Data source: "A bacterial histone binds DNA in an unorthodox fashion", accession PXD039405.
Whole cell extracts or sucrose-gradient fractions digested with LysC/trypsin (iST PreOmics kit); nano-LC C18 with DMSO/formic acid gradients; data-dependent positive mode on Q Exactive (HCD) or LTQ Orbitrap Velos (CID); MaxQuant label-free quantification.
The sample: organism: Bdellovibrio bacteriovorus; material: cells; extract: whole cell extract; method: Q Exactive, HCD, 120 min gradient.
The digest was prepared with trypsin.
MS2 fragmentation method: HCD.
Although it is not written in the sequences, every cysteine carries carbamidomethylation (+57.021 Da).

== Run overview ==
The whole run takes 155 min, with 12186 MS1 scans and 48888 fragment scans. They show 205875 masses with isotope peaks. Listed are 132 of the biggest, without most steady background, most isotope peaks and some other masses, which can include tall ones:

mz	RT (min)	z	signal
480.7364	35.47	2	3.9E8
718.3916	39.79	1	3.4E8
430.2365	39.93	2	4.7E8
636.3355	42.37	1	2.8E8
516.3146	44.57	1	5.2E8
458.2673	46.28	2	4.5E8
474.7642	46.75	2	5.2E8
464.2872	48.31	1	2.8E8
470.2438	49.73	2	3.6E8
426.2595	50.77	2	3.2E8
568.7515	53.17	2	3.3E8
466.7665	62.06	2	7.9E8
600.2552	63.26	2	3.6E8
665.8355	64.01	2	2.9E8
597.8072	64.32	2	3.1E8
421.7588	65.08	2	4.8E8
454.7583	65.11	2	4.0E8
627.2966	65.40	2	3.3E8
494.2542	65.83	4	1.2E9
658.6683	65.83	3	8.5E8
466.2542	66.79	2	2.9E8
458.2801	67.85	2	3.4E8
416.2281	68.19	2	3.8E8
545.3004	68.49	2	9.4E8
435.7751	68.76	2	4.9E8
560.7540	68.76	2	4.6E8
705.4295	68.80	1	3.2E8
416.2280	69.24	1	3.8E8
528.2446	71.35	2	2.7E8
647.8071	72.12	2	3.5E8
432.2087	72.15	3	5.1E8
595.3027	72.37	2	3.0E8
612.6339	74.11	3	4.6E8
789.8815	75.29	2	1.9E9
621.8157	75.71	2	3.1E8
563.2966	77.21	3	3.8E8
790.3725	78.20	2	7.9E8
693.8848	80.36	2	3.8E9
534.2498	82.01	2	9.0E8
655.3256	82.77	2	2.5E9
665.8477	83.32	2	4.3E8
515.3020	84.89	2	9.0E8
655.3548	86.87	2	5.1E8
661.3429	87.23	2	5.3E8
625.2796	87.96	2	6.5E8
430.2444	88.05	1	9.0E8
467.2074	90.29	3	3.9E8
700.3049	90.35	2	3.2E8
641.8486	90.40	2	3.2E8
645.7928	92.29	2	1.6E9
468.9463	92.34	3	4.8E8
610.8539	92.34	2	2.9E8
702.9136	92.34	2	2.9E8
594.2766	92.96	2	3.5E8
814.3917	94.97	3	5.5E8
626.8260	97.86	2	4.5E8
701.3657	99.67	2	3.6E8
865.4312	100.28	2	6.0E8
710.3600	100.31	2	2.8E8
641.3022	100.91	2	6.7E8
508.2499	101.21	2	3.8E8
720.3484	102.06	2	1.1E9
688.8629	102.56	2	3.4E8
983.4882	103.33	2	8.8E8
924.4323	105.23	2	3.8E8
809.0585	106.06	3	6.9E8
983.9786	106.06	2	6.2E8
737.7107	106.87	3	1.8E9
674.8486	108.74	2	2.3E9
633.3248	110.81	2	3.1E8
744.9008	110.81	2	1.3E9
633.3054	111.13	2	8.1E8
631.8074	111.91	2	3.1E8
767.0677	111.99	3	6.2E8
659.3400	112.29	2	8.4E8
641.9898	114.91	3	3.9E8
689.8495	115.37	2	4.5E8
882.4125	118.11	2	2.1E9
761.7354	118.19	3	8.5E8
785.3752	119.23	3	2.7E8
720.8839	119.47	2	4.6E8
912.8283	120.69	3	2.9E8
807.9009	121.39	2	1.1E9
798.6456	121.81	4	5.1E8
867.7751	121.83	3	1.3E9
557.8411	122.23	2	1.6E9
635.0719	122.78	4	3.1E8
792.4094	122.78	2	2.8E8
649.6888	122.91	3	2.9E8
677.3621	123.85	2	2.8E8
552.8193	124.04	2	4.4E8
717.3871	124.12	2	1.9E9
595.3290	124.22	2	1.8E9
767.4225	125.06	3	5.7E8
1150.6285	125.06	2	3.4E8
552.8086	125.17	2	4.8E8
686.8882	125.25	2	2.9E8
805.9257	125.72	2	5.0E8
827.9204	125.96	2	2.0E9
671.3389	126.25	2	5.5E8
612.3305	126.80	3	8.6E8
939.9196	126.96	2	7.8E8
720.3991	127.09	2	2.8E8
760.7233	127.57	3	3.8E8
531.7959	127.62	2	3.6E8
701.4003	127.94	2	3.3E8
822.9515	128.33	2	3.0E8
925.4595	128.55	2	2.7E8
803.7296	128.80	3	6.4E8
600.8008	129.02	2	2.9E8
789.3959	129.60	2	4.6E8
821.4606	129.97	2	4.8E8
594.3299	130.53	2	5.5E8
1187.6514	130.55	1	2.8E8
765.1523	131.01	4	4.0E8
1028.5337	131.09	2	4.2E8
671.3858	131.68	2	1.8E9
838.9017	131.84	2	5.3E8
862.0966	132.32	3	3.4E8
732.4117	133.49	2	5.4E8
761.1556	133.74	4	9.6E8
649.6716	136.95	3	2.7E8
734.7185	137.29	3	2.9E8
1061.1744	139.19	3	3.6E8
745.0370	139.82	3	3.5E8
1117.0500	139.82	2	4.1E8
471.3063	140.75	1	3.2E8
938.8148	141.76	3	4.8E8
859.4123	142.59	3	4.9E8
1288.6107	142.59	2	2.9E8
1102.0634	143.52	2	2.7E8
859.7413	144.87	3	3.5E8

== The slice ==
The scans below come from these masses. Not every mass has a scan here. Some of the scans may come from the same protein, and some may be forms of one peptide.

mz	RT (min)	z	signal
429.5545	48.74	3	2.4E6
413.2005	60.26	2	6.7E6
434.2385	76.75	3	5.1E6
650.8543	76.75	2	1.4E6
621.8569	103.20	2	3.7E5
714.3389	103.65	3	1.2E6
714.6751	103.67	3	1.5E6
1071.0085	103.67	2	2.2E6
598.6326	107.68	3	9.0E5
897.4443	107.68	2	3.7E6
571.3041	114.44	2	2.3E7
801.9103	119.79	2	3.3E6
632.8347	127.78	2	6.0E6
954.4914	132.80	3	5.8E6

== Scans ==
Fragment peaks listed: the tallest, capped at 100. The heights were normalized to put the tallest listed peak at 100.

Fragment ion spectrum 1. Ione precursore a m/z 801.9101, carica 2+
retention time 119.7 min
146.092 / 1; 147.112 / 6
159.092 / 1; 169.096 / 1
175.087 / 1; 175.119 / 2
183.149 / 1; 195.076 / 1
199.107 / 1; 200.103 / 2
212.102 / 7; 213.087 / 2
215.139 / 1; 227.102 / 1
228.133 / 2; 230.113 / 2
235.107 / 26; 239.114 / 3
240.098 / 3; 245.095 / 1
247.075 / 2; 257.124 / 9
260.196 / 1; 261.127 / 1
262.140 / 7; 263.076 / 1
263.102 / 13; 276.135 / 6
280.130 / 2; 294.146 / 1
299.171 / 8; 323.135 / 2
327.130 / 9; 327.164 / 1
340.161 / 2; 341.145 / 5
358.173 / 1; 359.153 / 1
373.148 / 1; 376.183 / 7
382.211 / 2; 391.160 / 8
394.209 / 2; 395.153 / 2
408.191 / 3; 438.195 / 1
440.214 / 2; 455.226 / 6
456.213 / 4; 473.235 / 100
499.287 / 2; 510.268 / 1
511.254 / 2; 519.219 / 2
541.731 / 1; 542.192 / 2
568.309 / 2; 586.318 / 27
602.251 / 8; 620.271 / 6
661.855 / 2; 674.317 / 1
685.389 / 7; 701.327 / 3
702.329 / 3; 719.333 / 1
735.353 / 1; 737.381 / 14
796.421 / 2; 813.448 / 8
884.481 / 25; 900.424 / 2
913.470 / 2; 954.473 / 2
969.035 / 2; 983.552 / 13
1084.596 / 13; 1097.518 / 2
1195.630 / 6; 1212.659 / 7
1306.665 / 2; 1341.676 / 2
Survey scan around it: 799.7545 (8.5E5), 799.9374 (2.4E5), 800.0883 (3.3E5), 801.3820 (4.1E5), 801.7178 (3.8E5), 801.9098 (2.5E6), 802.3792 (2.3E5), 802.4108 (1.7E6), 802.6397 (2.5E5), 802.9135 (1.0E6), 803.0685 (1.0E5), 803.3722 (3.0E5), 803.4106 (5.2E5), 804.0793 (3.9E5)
Leading candidate: DFQQTVAQVLPNDK
Conf.: very high
Source protein: Outer membrane lipoprotein BamD-like domain-containing protein (Bd2102, Q6MLB2)
Peaks accounted for: 473.235 (y(4)), 586.318 (y(5)), 235.107 (a(2)), 884.481 (y(8)), 263.102 (b(2)), 983.552 (y(9)), 1084.596 (y(10)), 327.130 (internal PND), 257.124 (internal QQ), 602.251 (b(5)-18), 813.448 (y(7)), 299.171 (internal VAQ), 391.160 (b(3)), 1212.659 (y(11)), 212.102 (internal PN), 685.389 (y(6)), 376.183 (y(3)), 262.140 (y(2)), 455.226 (y(4)-18), 276.135 (internal FQ), 1195.630 (y(11)-17), 147.112 (y(1)), 620.271 (b(5)), 456.213 (y(4)-17), 701.327 (b(6)-18), 230.113 (internal QT), 519.219 (b(4)), 200.103 (internal AQ), 568.309 (y(5)-18), 440.214 (internal LPND), 661.855 (y(12)-18^2+), 1341.676 (b(12)), 228.133 (internal QV), 796.421 (y(7)-17), 900.424 (b(8)-18), 719.333 (b(6)), 359.153 (y(3)-17), 245.095 (b(2)-18), 358.173 (y(3)-18), 373.148 (b(3)-18)

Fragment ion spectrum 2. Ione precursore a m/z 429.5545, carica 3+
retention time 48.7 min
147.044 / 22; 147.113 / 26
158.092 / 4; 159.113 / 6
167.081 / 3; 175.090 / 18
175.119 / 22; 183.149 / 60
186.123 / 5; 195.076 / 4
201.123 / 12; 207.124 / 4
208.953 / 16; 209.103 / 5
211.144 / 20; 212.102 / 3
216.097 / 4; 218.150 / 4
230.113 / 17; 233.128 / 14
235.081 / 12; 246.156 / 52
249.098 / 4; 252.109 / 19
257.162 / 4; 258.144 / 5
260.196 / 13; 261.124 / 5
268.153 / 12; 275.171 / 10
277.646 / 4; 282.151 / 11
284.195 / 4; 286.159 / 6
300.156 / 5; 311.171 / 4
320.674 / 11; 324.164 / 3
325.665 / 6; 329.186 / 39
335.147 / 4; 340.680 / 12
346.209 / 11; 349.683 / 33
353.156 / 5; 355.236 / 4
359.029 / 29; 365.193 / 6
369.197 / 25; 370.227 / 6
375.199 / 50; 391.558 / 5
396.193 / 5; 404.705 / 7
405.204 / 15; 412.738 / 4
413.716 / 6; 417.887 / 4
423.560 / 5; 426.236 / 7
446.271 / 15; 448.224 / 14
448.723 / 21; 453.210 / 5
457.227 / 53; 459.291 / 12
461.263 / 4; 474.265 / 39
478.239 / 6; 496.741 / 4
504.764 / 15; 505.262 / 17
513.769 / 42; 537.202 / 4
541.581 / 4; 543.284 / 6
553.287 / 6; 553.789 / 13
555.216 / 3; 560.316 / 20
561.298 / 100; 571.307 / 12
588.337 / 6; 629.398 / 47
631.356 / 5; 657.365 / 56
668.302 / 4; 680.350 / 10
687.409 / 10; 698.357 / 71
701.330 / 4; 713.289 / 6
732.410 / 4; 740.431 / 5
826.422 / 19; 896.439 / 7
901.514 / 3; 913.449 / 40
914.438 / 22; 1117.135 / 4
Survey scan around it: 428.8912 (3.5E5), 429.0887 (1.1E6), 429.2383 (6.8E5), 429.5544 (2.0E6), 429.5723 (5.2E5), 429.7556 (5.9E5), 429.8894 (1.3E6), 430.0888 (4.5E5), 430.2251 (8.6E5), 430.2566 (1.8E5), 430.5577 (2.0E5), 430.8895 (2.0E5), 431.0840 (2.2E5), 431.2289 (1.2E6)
Leading candidate: YPLSQHSVEAR
Conf.: very high
Source protein: Outer membrane lipoprotein BamD-like domain-containing protein (Bd2102, Q6MLB2)
Peaks accounted for: 561.298 (y(5)), 698.357 (y(6)), 183.149 (internal PL-28), 457.227 (y(8)^2+), 246.156 (y(2)), 375.199 (y(3)), 513.769 (y(9)^2+), 913.449 (y(8)), 474.265 (y(4)), 349.683 (y(6)^2+), 175.119 (y(1)), 211.144 (internal PL), 826.422 (y(7)), 505.262 (y(9)-17^2+), 405.204 (y(7)-17^2+), 504.764 (y(9)-18^2+), 448.224 (b(8)-17^2+), 233.128 (a(2)), 553.789 (y(10)-17^2+), 340.680 (y(6)-18^2+), 201.123 (internal LS), 346.209 (a(3)), 680.350 (y(6)-18), 426.236 (internal PLSQ), 404.705 (y(7)-18^2+), 553.287 (y(10)-18^2+), 413.716 (y(7)^2+), 543.284 (y(5)-18), 300.156 (internal VEA), 353.156 (internal SQH), 261.124 (b(2)), 453.210 (internal HSVE), 216.097 (internal SQ), 335.147 (internal SQH-18), 158.092 (y(1)-17), 324.164 (internal HSV)

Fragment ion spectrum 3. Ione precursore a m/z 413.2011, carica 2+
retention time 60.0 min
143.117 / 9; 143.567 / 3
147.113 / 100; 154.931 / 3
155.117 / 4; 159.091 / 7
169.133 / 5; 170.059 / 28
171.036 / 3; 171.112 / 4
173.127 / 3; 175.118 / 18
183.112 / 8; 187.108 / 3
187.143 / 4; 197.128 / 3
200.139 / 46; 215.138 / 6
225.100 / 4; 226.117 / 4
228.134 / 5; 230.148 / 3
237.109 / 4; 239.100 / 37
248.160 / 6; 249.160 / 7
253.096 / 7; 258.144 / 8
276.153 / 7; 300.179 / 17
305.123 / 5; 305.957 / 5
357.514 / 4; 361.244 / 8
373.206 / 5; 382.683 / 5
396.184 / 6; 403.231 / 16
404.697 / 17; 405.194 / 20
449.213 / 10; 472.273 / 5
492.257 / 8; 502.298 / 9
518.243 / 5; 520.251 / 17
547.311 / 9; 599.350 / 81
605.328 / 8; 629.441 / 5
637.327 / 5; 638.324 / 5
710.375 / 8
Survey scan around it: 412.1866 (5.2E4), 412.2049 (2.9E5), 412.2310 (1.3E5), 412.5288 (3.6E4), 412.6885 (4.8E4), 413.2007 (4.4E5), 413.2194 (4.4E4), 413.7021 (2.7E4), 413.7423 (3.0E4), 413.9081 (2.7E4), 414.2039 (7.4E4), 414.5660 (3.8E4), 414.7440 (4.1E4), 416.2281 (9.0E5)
Leading candidate: no reliable match

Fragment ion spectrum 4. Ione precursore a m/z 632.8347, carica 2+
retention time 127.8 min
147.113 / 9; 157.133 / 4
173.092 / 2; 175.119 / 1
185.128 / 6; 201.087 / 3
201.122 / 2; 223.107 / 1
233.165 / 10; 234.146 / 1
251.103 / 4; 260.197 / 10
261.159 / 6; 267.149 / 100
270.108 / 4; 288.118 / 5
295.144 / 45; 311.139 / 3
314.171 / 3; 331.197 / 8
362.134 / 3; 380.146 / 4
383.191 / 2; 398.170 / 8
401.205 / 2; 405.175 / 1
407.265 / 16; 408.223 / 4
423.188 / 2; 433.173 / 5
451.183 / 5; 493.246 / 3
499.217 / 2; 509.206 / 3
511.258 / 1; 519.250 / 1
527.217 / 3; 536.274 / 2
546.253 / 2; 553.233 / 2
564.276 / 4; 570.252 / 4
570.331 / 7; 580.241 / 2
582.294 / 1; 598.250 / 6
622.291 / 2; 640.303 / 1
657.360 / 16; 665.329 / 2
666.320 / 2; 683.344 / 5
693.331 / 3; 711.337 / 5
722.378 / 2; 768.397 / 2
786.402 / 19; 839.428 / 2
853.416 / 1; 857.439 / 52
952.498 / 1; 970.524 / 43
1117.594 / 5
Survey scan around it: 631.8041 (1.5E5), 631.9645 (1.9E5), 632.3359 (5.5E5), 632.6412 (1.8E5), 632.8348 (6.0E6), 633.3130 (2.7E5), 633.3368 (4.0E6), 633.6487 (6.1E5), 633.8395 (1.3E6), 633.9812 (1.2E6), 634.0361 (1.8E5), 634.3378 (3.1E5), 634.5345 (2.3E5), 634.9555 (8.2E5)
Leading candidate: FFIAESYFLK
Conf.: very high
Source protein: Outer membrane lipoprotein BamD-like domain-containing protein (Bd2102, Q6MLB2)
Peaks accounted for: 267.149 (a(2)), 857.439 (y(7)), 295.144 (b(2)), 970.524 (y(8)), 786.402 (y(6)), 407.265 (y(3)), 657.360 (y(5)), 233.165 (internal FI-28), 260.197 (y(2)), 147.113 (y(1)), 398.170 (internal SYF), 570.331 (y(4)), 185.128 (internal IA), 261.159 (internal FI), 1117.594 (y(9)), 288.118 (internal AES), 451.183 (internal AESY), 380.146 (internal ESY), 157.133 (internal IA-28), 251.103 (internal SY), 270.108 (internal AES-18), 201.087 (internal AE), 362.134 (internal ESY-18), 527.217 (internal ESYF), 311.139 (internal YF), 314.171 (internal IAE), 768.397 (y(6)-18), 173.092 (internal AE-28), 401.205 (internal IAES), 839.428 (y(7)-18), 511.258 (internal SYFL), 223.107 (internal SY-28)

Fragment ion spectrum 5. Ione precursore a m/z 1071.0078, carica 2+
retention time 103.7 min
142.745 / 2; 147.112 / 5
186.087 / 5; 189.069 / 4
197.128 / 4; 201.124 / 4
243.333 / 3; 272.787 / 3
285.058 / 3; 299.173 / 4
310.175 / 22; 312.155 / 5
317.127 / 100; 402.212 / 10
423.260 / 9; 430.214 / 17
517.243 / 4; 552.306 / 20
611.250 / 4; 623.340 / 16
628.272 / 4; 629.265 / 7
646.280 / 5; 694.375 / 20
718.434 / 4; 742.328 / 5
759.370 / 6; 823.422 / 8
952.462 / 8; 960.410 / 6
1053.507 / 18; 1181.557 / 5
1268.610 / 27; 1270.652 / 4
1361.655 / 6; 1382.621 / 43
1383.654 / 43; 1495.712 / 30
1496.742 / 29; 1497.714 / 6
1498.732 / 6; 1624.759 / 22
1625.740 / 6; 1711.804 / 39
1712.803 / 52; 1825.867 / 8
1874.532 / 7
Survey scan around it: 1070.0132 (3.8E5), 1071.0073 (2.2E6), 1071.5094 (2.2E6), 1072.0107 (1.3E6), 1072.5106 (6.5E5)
Leading candidate: MGQISEINSQTEEAAEIYK
Conf.: very high
Source protein: Outer membrane lipoprotein BamD-like domain-containing protein (Bd2102, Q6MLB2)
Peaks accounted for: 317.127 (b(3)), 1712.803 (y(15) isotope), 1711.804 (y(15)), 1495.712 (y(13)), 1268.610 (y(11)), 1624.759 (y(14)), 310.175 (y(2)), 552.306 (y(4)), 694.375 (y(6)), 1053.507 (y(9)), 430.214 (b(4)), 623.340 (y(5)), 423.260 (y(3)), 823.422 (y(7)), 952.462 (y(8)), 629.265 (b(6)-17), 759.370 (b(7)), 646.280 (b(6)), 147.112 (y(1)), 186.087 (internal GQ), 1181.557 (y(10)), 628.272 (b(6)-18), 517.243 (b(5)), 201.124 (internal IS), 299.173 (internal GQI), 189.069 (b(2))

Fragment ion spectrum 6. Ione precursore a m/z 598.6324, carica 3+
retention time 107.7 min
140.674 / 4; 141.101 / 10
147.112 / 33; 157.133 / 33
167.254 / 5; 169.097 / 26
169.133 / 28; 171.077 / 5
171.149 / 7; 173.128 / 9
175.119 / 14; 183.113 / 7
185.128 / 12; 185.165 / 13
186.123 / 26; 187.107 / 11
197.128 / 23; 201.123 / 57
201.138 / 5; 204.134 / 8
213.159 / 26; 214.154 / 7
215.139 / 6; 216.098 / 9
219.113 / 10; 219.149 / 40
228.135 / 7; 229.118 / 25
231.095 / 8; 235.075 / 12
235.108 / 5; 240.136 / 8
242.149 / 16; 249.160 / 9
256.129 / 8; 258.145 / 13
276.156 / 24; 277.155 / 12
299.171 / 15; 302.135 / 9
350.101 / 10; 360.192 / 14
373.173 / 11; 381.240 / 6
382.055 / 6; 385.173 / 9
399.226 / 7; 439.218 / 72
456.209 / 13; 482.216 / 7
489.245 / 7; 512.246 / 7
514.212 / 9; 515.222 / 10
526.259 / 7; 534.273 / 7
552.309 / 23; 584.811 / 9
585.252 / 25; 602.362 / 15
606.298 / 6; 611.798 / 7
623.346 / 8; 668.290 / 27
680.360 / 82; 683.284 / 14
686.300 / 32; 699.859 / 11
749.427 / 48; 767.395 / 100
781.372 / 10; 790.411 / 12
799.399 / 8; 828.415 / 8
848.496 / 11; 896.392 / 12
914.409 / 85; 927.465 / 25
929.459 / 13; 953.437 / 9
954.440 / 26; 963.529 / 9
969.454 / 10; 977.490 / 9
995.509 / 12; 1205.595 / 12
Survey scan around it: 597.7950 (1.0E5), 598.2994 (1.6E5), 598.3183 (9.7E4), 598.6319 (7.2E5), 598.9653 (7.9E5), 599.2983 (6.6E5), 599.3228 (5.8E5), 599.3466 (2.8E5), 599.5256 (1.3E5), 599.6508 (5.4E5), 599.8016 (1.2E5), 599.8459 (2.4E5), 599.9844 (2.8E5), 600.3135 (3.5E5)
Leading candidate: APASEETLDLSGAIYEK
Conf.: very high
Source protein: Outer membrane lipoprotein BamD-like domain-containing protein (Bd2102, Q6MLB2)
Peaks accounted for: 767.395 (y(7)), 914.409 (b(9)), 680.360 (y(6)), 439.218 (y(3)), 201.123 (internal LS), 157.133 (internal AI-28), 147.112 (y(1)), 686.300 (b(7)), 668.290 (b(7)-18), 169.097 (b(2)), 585.252 (b(6)), 229.118 (internal LD), 276.156 (y(2)), 552.309 (y(4)), 197.128 (internal TL-18), 242.149 (internal GAI), 456.209 (b(5)), 258.145 (y(2)-18), 185.128 (internal AI), 277.155 (internal IY), 995.509 (y(9)), 896.392 (b(9)-18), 373.173 (internal DLSG), 141.101 (a(2)), 781.372 (b(8)-18), 173.128 (internal LS-28), 977.490 (y(9)-18), 385.173 (internal PASE), 249.160 (internal IY-28), 514.212 (internal PASEE), 216.098 (internal SGA), 240.136 (b(3)), 623.346 (y(5)), 256.129 (internal PAS), 231.095 (internal ET), 183.113 (internal LS-18), 489.245 (y(9)-18^2+), 215.139 (internal TL)

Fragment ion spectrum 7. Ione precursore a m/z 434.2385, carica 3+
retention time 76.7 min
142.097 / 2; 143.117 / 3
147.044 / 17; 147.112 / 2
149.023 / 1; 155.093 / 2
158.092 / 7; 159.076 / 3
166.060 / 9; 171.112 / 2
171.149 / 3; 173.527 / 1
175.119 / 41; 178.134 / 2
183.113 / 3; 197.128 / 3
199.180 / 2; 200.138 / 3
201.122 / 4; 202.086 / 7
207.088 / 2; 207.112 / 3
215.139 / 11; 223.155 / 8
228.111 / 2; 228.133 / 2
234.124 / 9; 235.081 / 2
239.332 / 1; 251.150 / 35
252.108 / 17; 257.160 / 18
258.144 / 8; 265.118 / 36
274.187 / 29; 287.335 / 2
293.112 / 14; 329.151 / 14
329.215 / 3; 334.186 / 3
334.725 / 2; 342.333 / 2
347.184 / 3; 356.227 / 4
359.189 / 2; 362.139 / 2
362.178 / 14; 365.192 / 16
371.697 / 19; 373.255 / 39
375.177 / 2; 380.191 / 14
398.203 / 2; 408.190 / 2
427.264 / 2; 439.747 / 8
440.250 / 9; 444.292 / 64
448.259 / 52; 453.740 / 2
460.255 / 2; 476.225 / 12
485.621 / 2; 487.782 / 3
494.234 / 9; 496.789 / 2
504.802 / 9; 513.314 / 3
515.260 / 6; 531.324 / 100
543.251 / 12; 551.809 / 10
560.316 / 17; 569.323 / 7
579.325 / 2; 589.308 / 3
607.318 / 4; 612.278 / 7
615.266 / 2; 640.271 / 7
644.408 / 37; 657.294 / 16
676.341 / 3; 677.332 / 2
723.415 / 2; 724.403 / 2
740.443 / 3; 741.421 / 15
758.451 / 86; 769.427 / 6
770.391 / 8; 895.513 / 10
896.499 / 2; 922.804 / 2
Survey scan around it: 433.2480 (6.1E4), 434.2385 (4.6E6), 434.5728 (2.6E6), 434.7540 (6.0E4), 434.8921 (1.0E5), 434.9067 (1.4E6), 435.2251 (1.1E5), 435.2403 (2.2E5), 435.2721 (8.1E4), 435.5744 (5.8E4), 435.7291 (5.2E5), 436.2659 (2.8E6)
Leading candidate: YELHNLSAVVR
Conf.: very high
Source protein: Outer membrane lipoprotein BamD-like domain-containing protein (Bd2102, Q6MLB2)
Peaks accounted for: 531.324 (y(5)), 758.451 (y(7)), 444.292 (y(4)), 448.259 (y(8)^2+), 175.119 (y(1)), 373.255 (y(3)), 644.408 (y(6)), 265.118 (a(2)), 251.150 (internal LH), 274.187 (y(2)), 257.160 (y(2)-17), 252.108 (internal HN), 560.316 (y(10)-18^2+), 365.192 (internal LHN), 657.294 (b(5)), 741.421 (y(7)-17), 380.191 (internal ELH), 293.112 (b(2)), 329.151 (b(5)^2+), 543.251 (b(4)), 895.513 (y(8)), 494.234 (internal ELHN), 504.802 (y(9)^2+), 440.250 (y(8)-17^2+ isotope), 258.144 (internal SAV), 439.747 (y(8)-17^2+), 223.155 (internal LH-28), 569.323 (y(10)^2+), 158.092 (y(1)-17), 640.271 (b(5)-17), 515.260 (a(4)), 201.122 (internal LS), 356.227 (y(3)-17), 159.076 (internal SA), 183.113 (internal LS-18), 143.117 (internal AV-28), 200.138 (internal NL-28), 513.314 (y(5)-18), 740.443 (y(7)-18), 427.264 (y(4)-17), 171.112 (internal AV), 228.133 (internal NL)

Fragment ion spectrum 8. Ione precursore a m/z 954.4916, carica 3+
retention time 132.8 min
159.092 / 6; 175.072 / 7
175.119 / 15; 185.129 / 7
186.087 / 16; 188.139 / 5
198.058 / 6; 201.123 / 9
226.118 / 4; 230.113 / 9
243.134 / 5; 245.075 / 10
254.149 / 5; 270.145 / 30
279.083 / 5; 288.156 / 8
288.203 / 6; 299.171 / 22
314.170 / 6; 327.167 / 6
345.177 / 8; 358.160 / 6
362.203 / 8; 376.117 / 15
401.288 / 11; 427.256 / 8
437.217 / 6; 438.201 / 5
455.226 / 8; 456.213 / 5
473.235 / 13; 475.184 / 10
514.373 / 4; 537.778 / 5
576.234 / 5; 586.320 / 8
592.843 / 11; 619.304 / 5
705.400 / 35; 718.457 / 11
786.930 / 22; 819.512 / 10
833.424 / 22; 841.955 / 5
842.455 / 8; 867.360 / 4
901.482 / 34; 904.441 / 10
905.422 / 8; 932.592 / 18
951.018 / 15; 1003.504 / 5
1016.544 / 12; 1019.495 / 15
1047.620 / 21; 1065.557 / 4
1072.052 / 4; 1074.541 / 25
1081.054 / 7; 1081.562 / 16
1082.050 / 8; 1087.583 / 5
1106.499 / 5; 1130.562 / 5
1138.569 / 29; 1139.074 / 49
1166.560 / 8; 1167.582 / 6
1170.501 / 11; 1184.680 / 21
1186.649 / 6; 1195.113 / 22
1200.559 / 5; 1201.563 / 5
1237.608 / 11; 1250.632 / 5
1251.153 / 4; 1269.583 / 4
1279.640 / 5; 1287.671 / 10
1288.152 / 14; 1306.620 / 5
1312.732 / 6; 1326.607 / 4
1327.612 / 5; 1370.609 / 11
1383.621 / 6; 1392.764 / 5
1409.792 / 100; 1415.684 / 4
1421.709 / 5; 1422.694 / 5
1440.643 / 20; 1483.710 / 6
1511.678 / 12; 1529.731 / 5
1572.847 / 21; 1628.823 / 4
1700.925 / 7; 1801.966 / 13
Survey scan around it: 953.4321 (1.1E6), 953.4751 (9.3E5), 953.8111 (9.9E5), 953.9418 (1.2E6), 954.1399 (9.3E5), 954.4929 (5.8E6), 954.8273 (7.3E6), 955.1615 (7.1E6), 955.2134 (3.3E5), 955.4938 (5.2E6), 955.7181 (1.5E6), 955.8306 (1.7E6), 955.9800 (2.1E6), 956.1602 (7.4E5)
Leading candidate: SSLGQIDEMVTQYPQHDLTGFILLR
Conf.: very high
Source protein: Outer membrane lipoprotein BamD-like domain-containing protein (Bd2102, Q6MLB2)
Peaks accounted for: 1409.792 (y(12)), 1139.074 (y(19)^2+ isotope), 705.400 (y(12)^2+), 901.482 (y(15)^2+), 270.145 (b(3)-18), 1138.569 (y(19)^2+), 1195.113 (y(20)^2+), 299.171 (internal LGQ), 786.930 (y(13)^2+), 1572.847 (y(13)), 1184.680 (y(10)), 1047.620 (y(9)), 932.592 (y(8)), 186.087 (internal GQ), 1081.562 (y(18)^2+ isotope), 951.018 (y(16)^2+), 376.117 (internal DEM), 175.119 (y(1)), 473.235 (b(5)), 1801.966 (y(15)), 1016.544 (y(17)^2+), 401.288 (y(3)), 592.843 (y(10)^2+), 718.457 (y(6)), 245.075 (internal DE), 819.512 (y(7)), 1287.671 (y(22)^2+), 475.184 (internal DEMV), 230.113 (internal TQ), 201.123 (internal SL), 586.320 (b(6)), 345.177 (b(4)), 842.455 (y(14)-17^2+), 455.226 (b(5)-18), 288.156 (b(3)), 175.072 (b(2)), 1700.925 (y(14)), 1081.054 (y(18)^2+), 358.160 (internal IDE), 327.167 (b(4)-18), 288.203 (y(2)), 1312.732 (y(11)), 456.213 (b(5)-17), 841.955 (y(14)-18^2+), 1250.632 (y(21)-17^2+), 1392.764 (y(12)-17), 514.373 (y(4)), 1072.052 (y(18)-18^2+), 226.118 (internal PQ)

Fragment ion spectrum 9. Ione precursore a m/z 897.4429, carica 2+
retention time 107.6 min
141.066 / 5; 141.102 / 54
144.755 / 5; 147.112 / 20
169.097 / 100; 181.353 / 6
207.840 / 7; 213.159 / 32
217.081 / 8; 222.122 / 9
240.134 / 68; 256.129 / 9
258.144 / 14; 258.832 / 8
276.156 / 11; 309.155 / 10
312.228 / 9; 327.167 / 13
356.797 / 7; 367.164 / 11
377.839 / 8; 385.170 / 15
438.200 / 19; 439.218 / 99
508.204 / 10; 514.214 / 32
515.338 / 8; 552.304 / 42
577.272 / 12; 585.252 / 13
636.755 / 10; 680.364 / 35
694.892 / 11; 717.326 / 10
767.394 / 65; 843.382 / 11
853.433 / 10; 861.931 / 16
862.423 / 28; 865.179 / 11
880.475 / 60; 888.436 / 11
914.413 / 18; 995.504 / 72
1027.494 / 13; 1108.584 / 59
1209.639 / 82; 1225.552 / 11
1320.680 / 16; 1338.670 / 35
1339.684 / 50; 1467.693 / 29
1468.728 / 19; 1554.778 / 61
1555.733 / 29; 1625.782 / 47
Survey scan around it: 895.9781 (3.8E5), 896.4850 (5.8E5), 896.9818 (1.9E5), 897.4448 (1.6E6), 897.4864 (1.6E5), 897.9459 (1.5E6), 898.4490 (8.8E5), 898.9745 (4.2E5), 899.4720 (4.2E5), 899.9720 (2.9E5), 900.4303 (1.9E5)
The same neutral mass as scan 6, in a different charge state and at about the same time. The peaks in common include that scan's b(9), y(1), y(2), y(3), y(4), y(6), y(7) and y(9).
Leading candidate: APASEETLDLSGAIYEK
Conf.: very high
Source protein: Outer membrane lipoprotein BamD-like domain-containing protein (Bd2102, Q6MLB2)
Peaks accounted for: 169.097 (b(2)), 439.218 (y(3)), 1209.639 (y(11)), 995.504 (y(9)), 240.134 (b(3)), 767.394 (y(7)), 1554.778 (y(14)), 880.475 (y(8)), 1108.584 (y(10)), 141.102 (a(2)), 1339.684 (y(12) isotope), 1625.782 (y(15)), 552.304 (y(4)), 1338.670 (y(12)), 680.364 (y(6)), 514.214 (internal PASEE), 147.112 (y(1)), 438.200 (b(5)-18), 914.413 (b(9)), 1320.680 (y(12)-18), 861.931 (y(16)^2+), 385.170 (internal PASE), 258.144 (y(2)-18), 1027.494 (b(10)), 327.167 (b(4)), 585.252 (b(6)), 888.436 (prec-18^2+), 276.156 (y(2)), 309.155 (b(4)-18), 256.129 (internal PAS), 222.122 (b(3)-18), 217.081 (internal SE)

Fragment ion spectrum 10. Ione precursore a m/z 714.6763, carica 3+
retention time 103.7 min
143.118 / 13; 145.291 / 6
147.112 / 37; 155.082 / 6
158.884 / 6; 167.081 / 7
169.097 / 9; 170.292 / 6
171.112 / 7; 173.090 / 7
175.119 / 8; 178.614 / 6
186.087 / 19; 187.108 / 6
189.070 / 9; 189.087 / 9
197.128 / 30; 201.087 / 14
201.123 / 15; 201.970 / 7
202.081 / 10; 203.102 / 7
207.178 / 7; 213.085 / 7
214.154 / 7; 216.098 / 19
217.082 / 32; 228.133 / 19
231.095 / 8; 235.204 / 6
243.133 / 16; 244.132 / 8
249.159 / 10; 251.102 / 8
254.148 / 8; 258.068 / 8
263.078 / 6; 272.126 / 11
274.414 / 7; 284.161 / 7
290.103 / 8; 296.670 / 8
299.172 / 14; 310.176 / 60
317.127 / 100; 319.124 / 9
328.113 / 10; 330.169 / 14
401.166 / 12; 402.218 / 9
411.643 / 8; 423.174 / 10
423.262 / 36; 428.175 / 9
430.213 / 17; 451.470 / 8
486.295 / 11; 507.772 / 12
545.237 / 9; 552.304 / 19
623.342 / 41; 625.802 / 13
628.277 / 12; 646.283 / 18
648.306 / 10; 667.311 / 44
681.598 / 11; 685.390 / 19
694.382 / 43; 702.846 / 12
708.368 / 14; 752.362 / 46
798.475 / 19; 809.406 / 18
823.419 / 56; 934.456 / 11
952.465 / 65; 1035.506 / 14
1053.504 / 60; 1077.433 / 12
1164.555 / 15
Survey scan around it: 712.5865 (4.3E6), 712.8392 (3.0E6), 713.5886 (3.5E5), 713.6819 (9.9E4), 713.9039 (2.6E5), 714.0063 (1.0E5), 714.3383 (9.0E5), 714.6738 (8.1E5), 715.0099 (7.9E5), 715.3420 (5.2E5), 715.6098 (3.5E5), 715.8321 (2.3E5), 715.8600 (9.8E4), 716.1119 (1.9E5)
Leading candidate: MGQISEINSQTEEAAEIYK as its M+1 isotope
Conf.: very high
Source protein: Outer membrane lipoprotein BamD-like domain-containing protein (Bd2102, Q6MLB2)
Peaks accounted for: 317.127 (b(3)), 952.465 (y(8)), 1053.504 (y(9)), 310.176 (y(2)), 823.419 (y(7)), 694.382 (y(6)), 623.342 (y(5)), 147.112 (y(1)), 423.262 (y(3)), 217.082 (internal SE), 186.087 (internal GQ), 216.098 (internal SQ), 552.304 (y(4)), 228.133 (internal IN), 646.283 (b(6)), 430.213 (b(4)), 243.133 (internal EI), 201.123 (internal IS), 1164.555 (y(10)-17), 201.087 (internal EA), 330.169 (internal ISE), 299.172 (internal GQI), 1035.506 (y(9)-18), 625.802 (y(11)-18^2+), 628.277 (b(6)-18), 401.166 (internal EEAA), 272.126 (internal EAA), 934.456 (y(8)-18), 202.081 (internal NS), 402.218 (a(4)), 189.070 (b(2)), 189.087 (internal SE-28)

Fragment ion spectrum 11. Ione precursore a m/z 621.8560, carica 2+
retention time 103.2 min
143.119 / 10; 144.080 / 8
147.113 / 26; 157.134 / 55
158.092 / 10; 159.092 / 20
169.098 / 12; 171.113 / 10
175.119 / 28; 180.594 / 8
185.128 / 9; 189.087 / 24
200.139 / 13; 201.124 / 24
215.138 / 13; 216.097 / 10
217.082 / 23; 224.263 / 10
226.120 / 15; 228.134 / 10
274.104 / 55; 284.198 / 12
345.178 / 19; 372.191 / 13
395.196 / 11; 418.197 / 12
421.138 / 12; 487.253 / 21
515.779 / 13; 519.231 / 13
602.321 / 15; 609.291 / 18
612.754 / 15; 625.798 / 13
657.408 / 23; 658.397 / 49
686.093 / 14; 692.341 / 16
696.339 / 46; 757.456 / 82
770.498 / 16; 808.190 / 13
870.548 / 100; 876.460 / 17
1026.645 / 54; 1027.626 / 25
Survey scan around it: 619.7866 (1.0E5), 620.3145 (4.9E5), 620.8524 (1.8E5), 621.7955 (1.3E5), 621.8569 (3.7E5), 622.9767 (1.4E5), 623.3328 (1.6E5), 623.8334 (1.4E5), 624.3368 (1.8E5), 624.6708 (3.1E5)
Leading candidate: no reliable match

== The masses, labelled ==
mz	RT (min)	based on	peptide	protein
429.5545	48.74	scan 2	YPLSQHSVEAR	Outer membrane lipoprotein BamD-like domain-containing protein (Q6MLB2)
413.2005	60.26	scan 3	not assigned	-
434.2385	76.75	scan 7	YELHNLSAVVR	Outer membrane lipoprotein BamD-like domain-containing protein (Q6MLB2)
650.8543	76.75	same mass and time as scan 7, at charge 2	YELHNLSAVVR	Outer membrane lipoprotein BamD-like domain-containing protein (Q6MLB2)
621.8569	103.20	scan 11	not assigned	-
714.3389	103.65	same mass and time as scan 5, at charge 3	MGQISEINSQTEEAAEIYK	Outer membrane lipoprotein BamD-like domain-containing protein (Q6MLB2)
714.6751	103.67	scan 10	MGQISEINSQTEEAAEIYK as its M+1 isotope	Outer membrane lipoprotein BamD-like domain-containing protein (Q6MLB2)
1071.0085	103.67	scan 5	MGQISEINSQTEEAAEIYK	Outer membrane lipoprotein BamD-like domain-containing protein (Q6MLB2)
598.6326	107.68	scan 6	APASEETLDLSGAIYEK	Outer membrane lipoprotein BamD-like domain-containing protein (Q6MLB2)
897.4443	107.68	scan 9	APASEETLDLSGAIYEK	Outer membrane lipoprotein BamD-like domain-containing protein (Q6MLB2)
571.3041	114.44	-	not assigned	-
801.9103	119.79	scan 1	DFQQTVAQVLPNDK	Outer membrane lipoprotein BamD-like domain-containing protein (Q6MLB2)
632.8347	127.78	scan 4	FFIAESYFLK	Outer membrane lipoprotein BamD-like domain-containing protein (Q6MLB2)
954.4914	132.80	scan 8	SSLGQIDEMVTQYPQHDLTGFILLR	Outer membrane lipoprotein BamD-like domain-containing protein (Q6MLB2)

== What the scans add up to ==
- Scans 1, 2, 4, 5, 6, 7, 8, 9 and 10: 7 peptides of Outer membrane lipoprotein BamD-like domain-containing protein (Bd2102, Q6MLB2). These scans cover residues 63-76, 82-109, 133-153 and 158-201 of its 224 residues.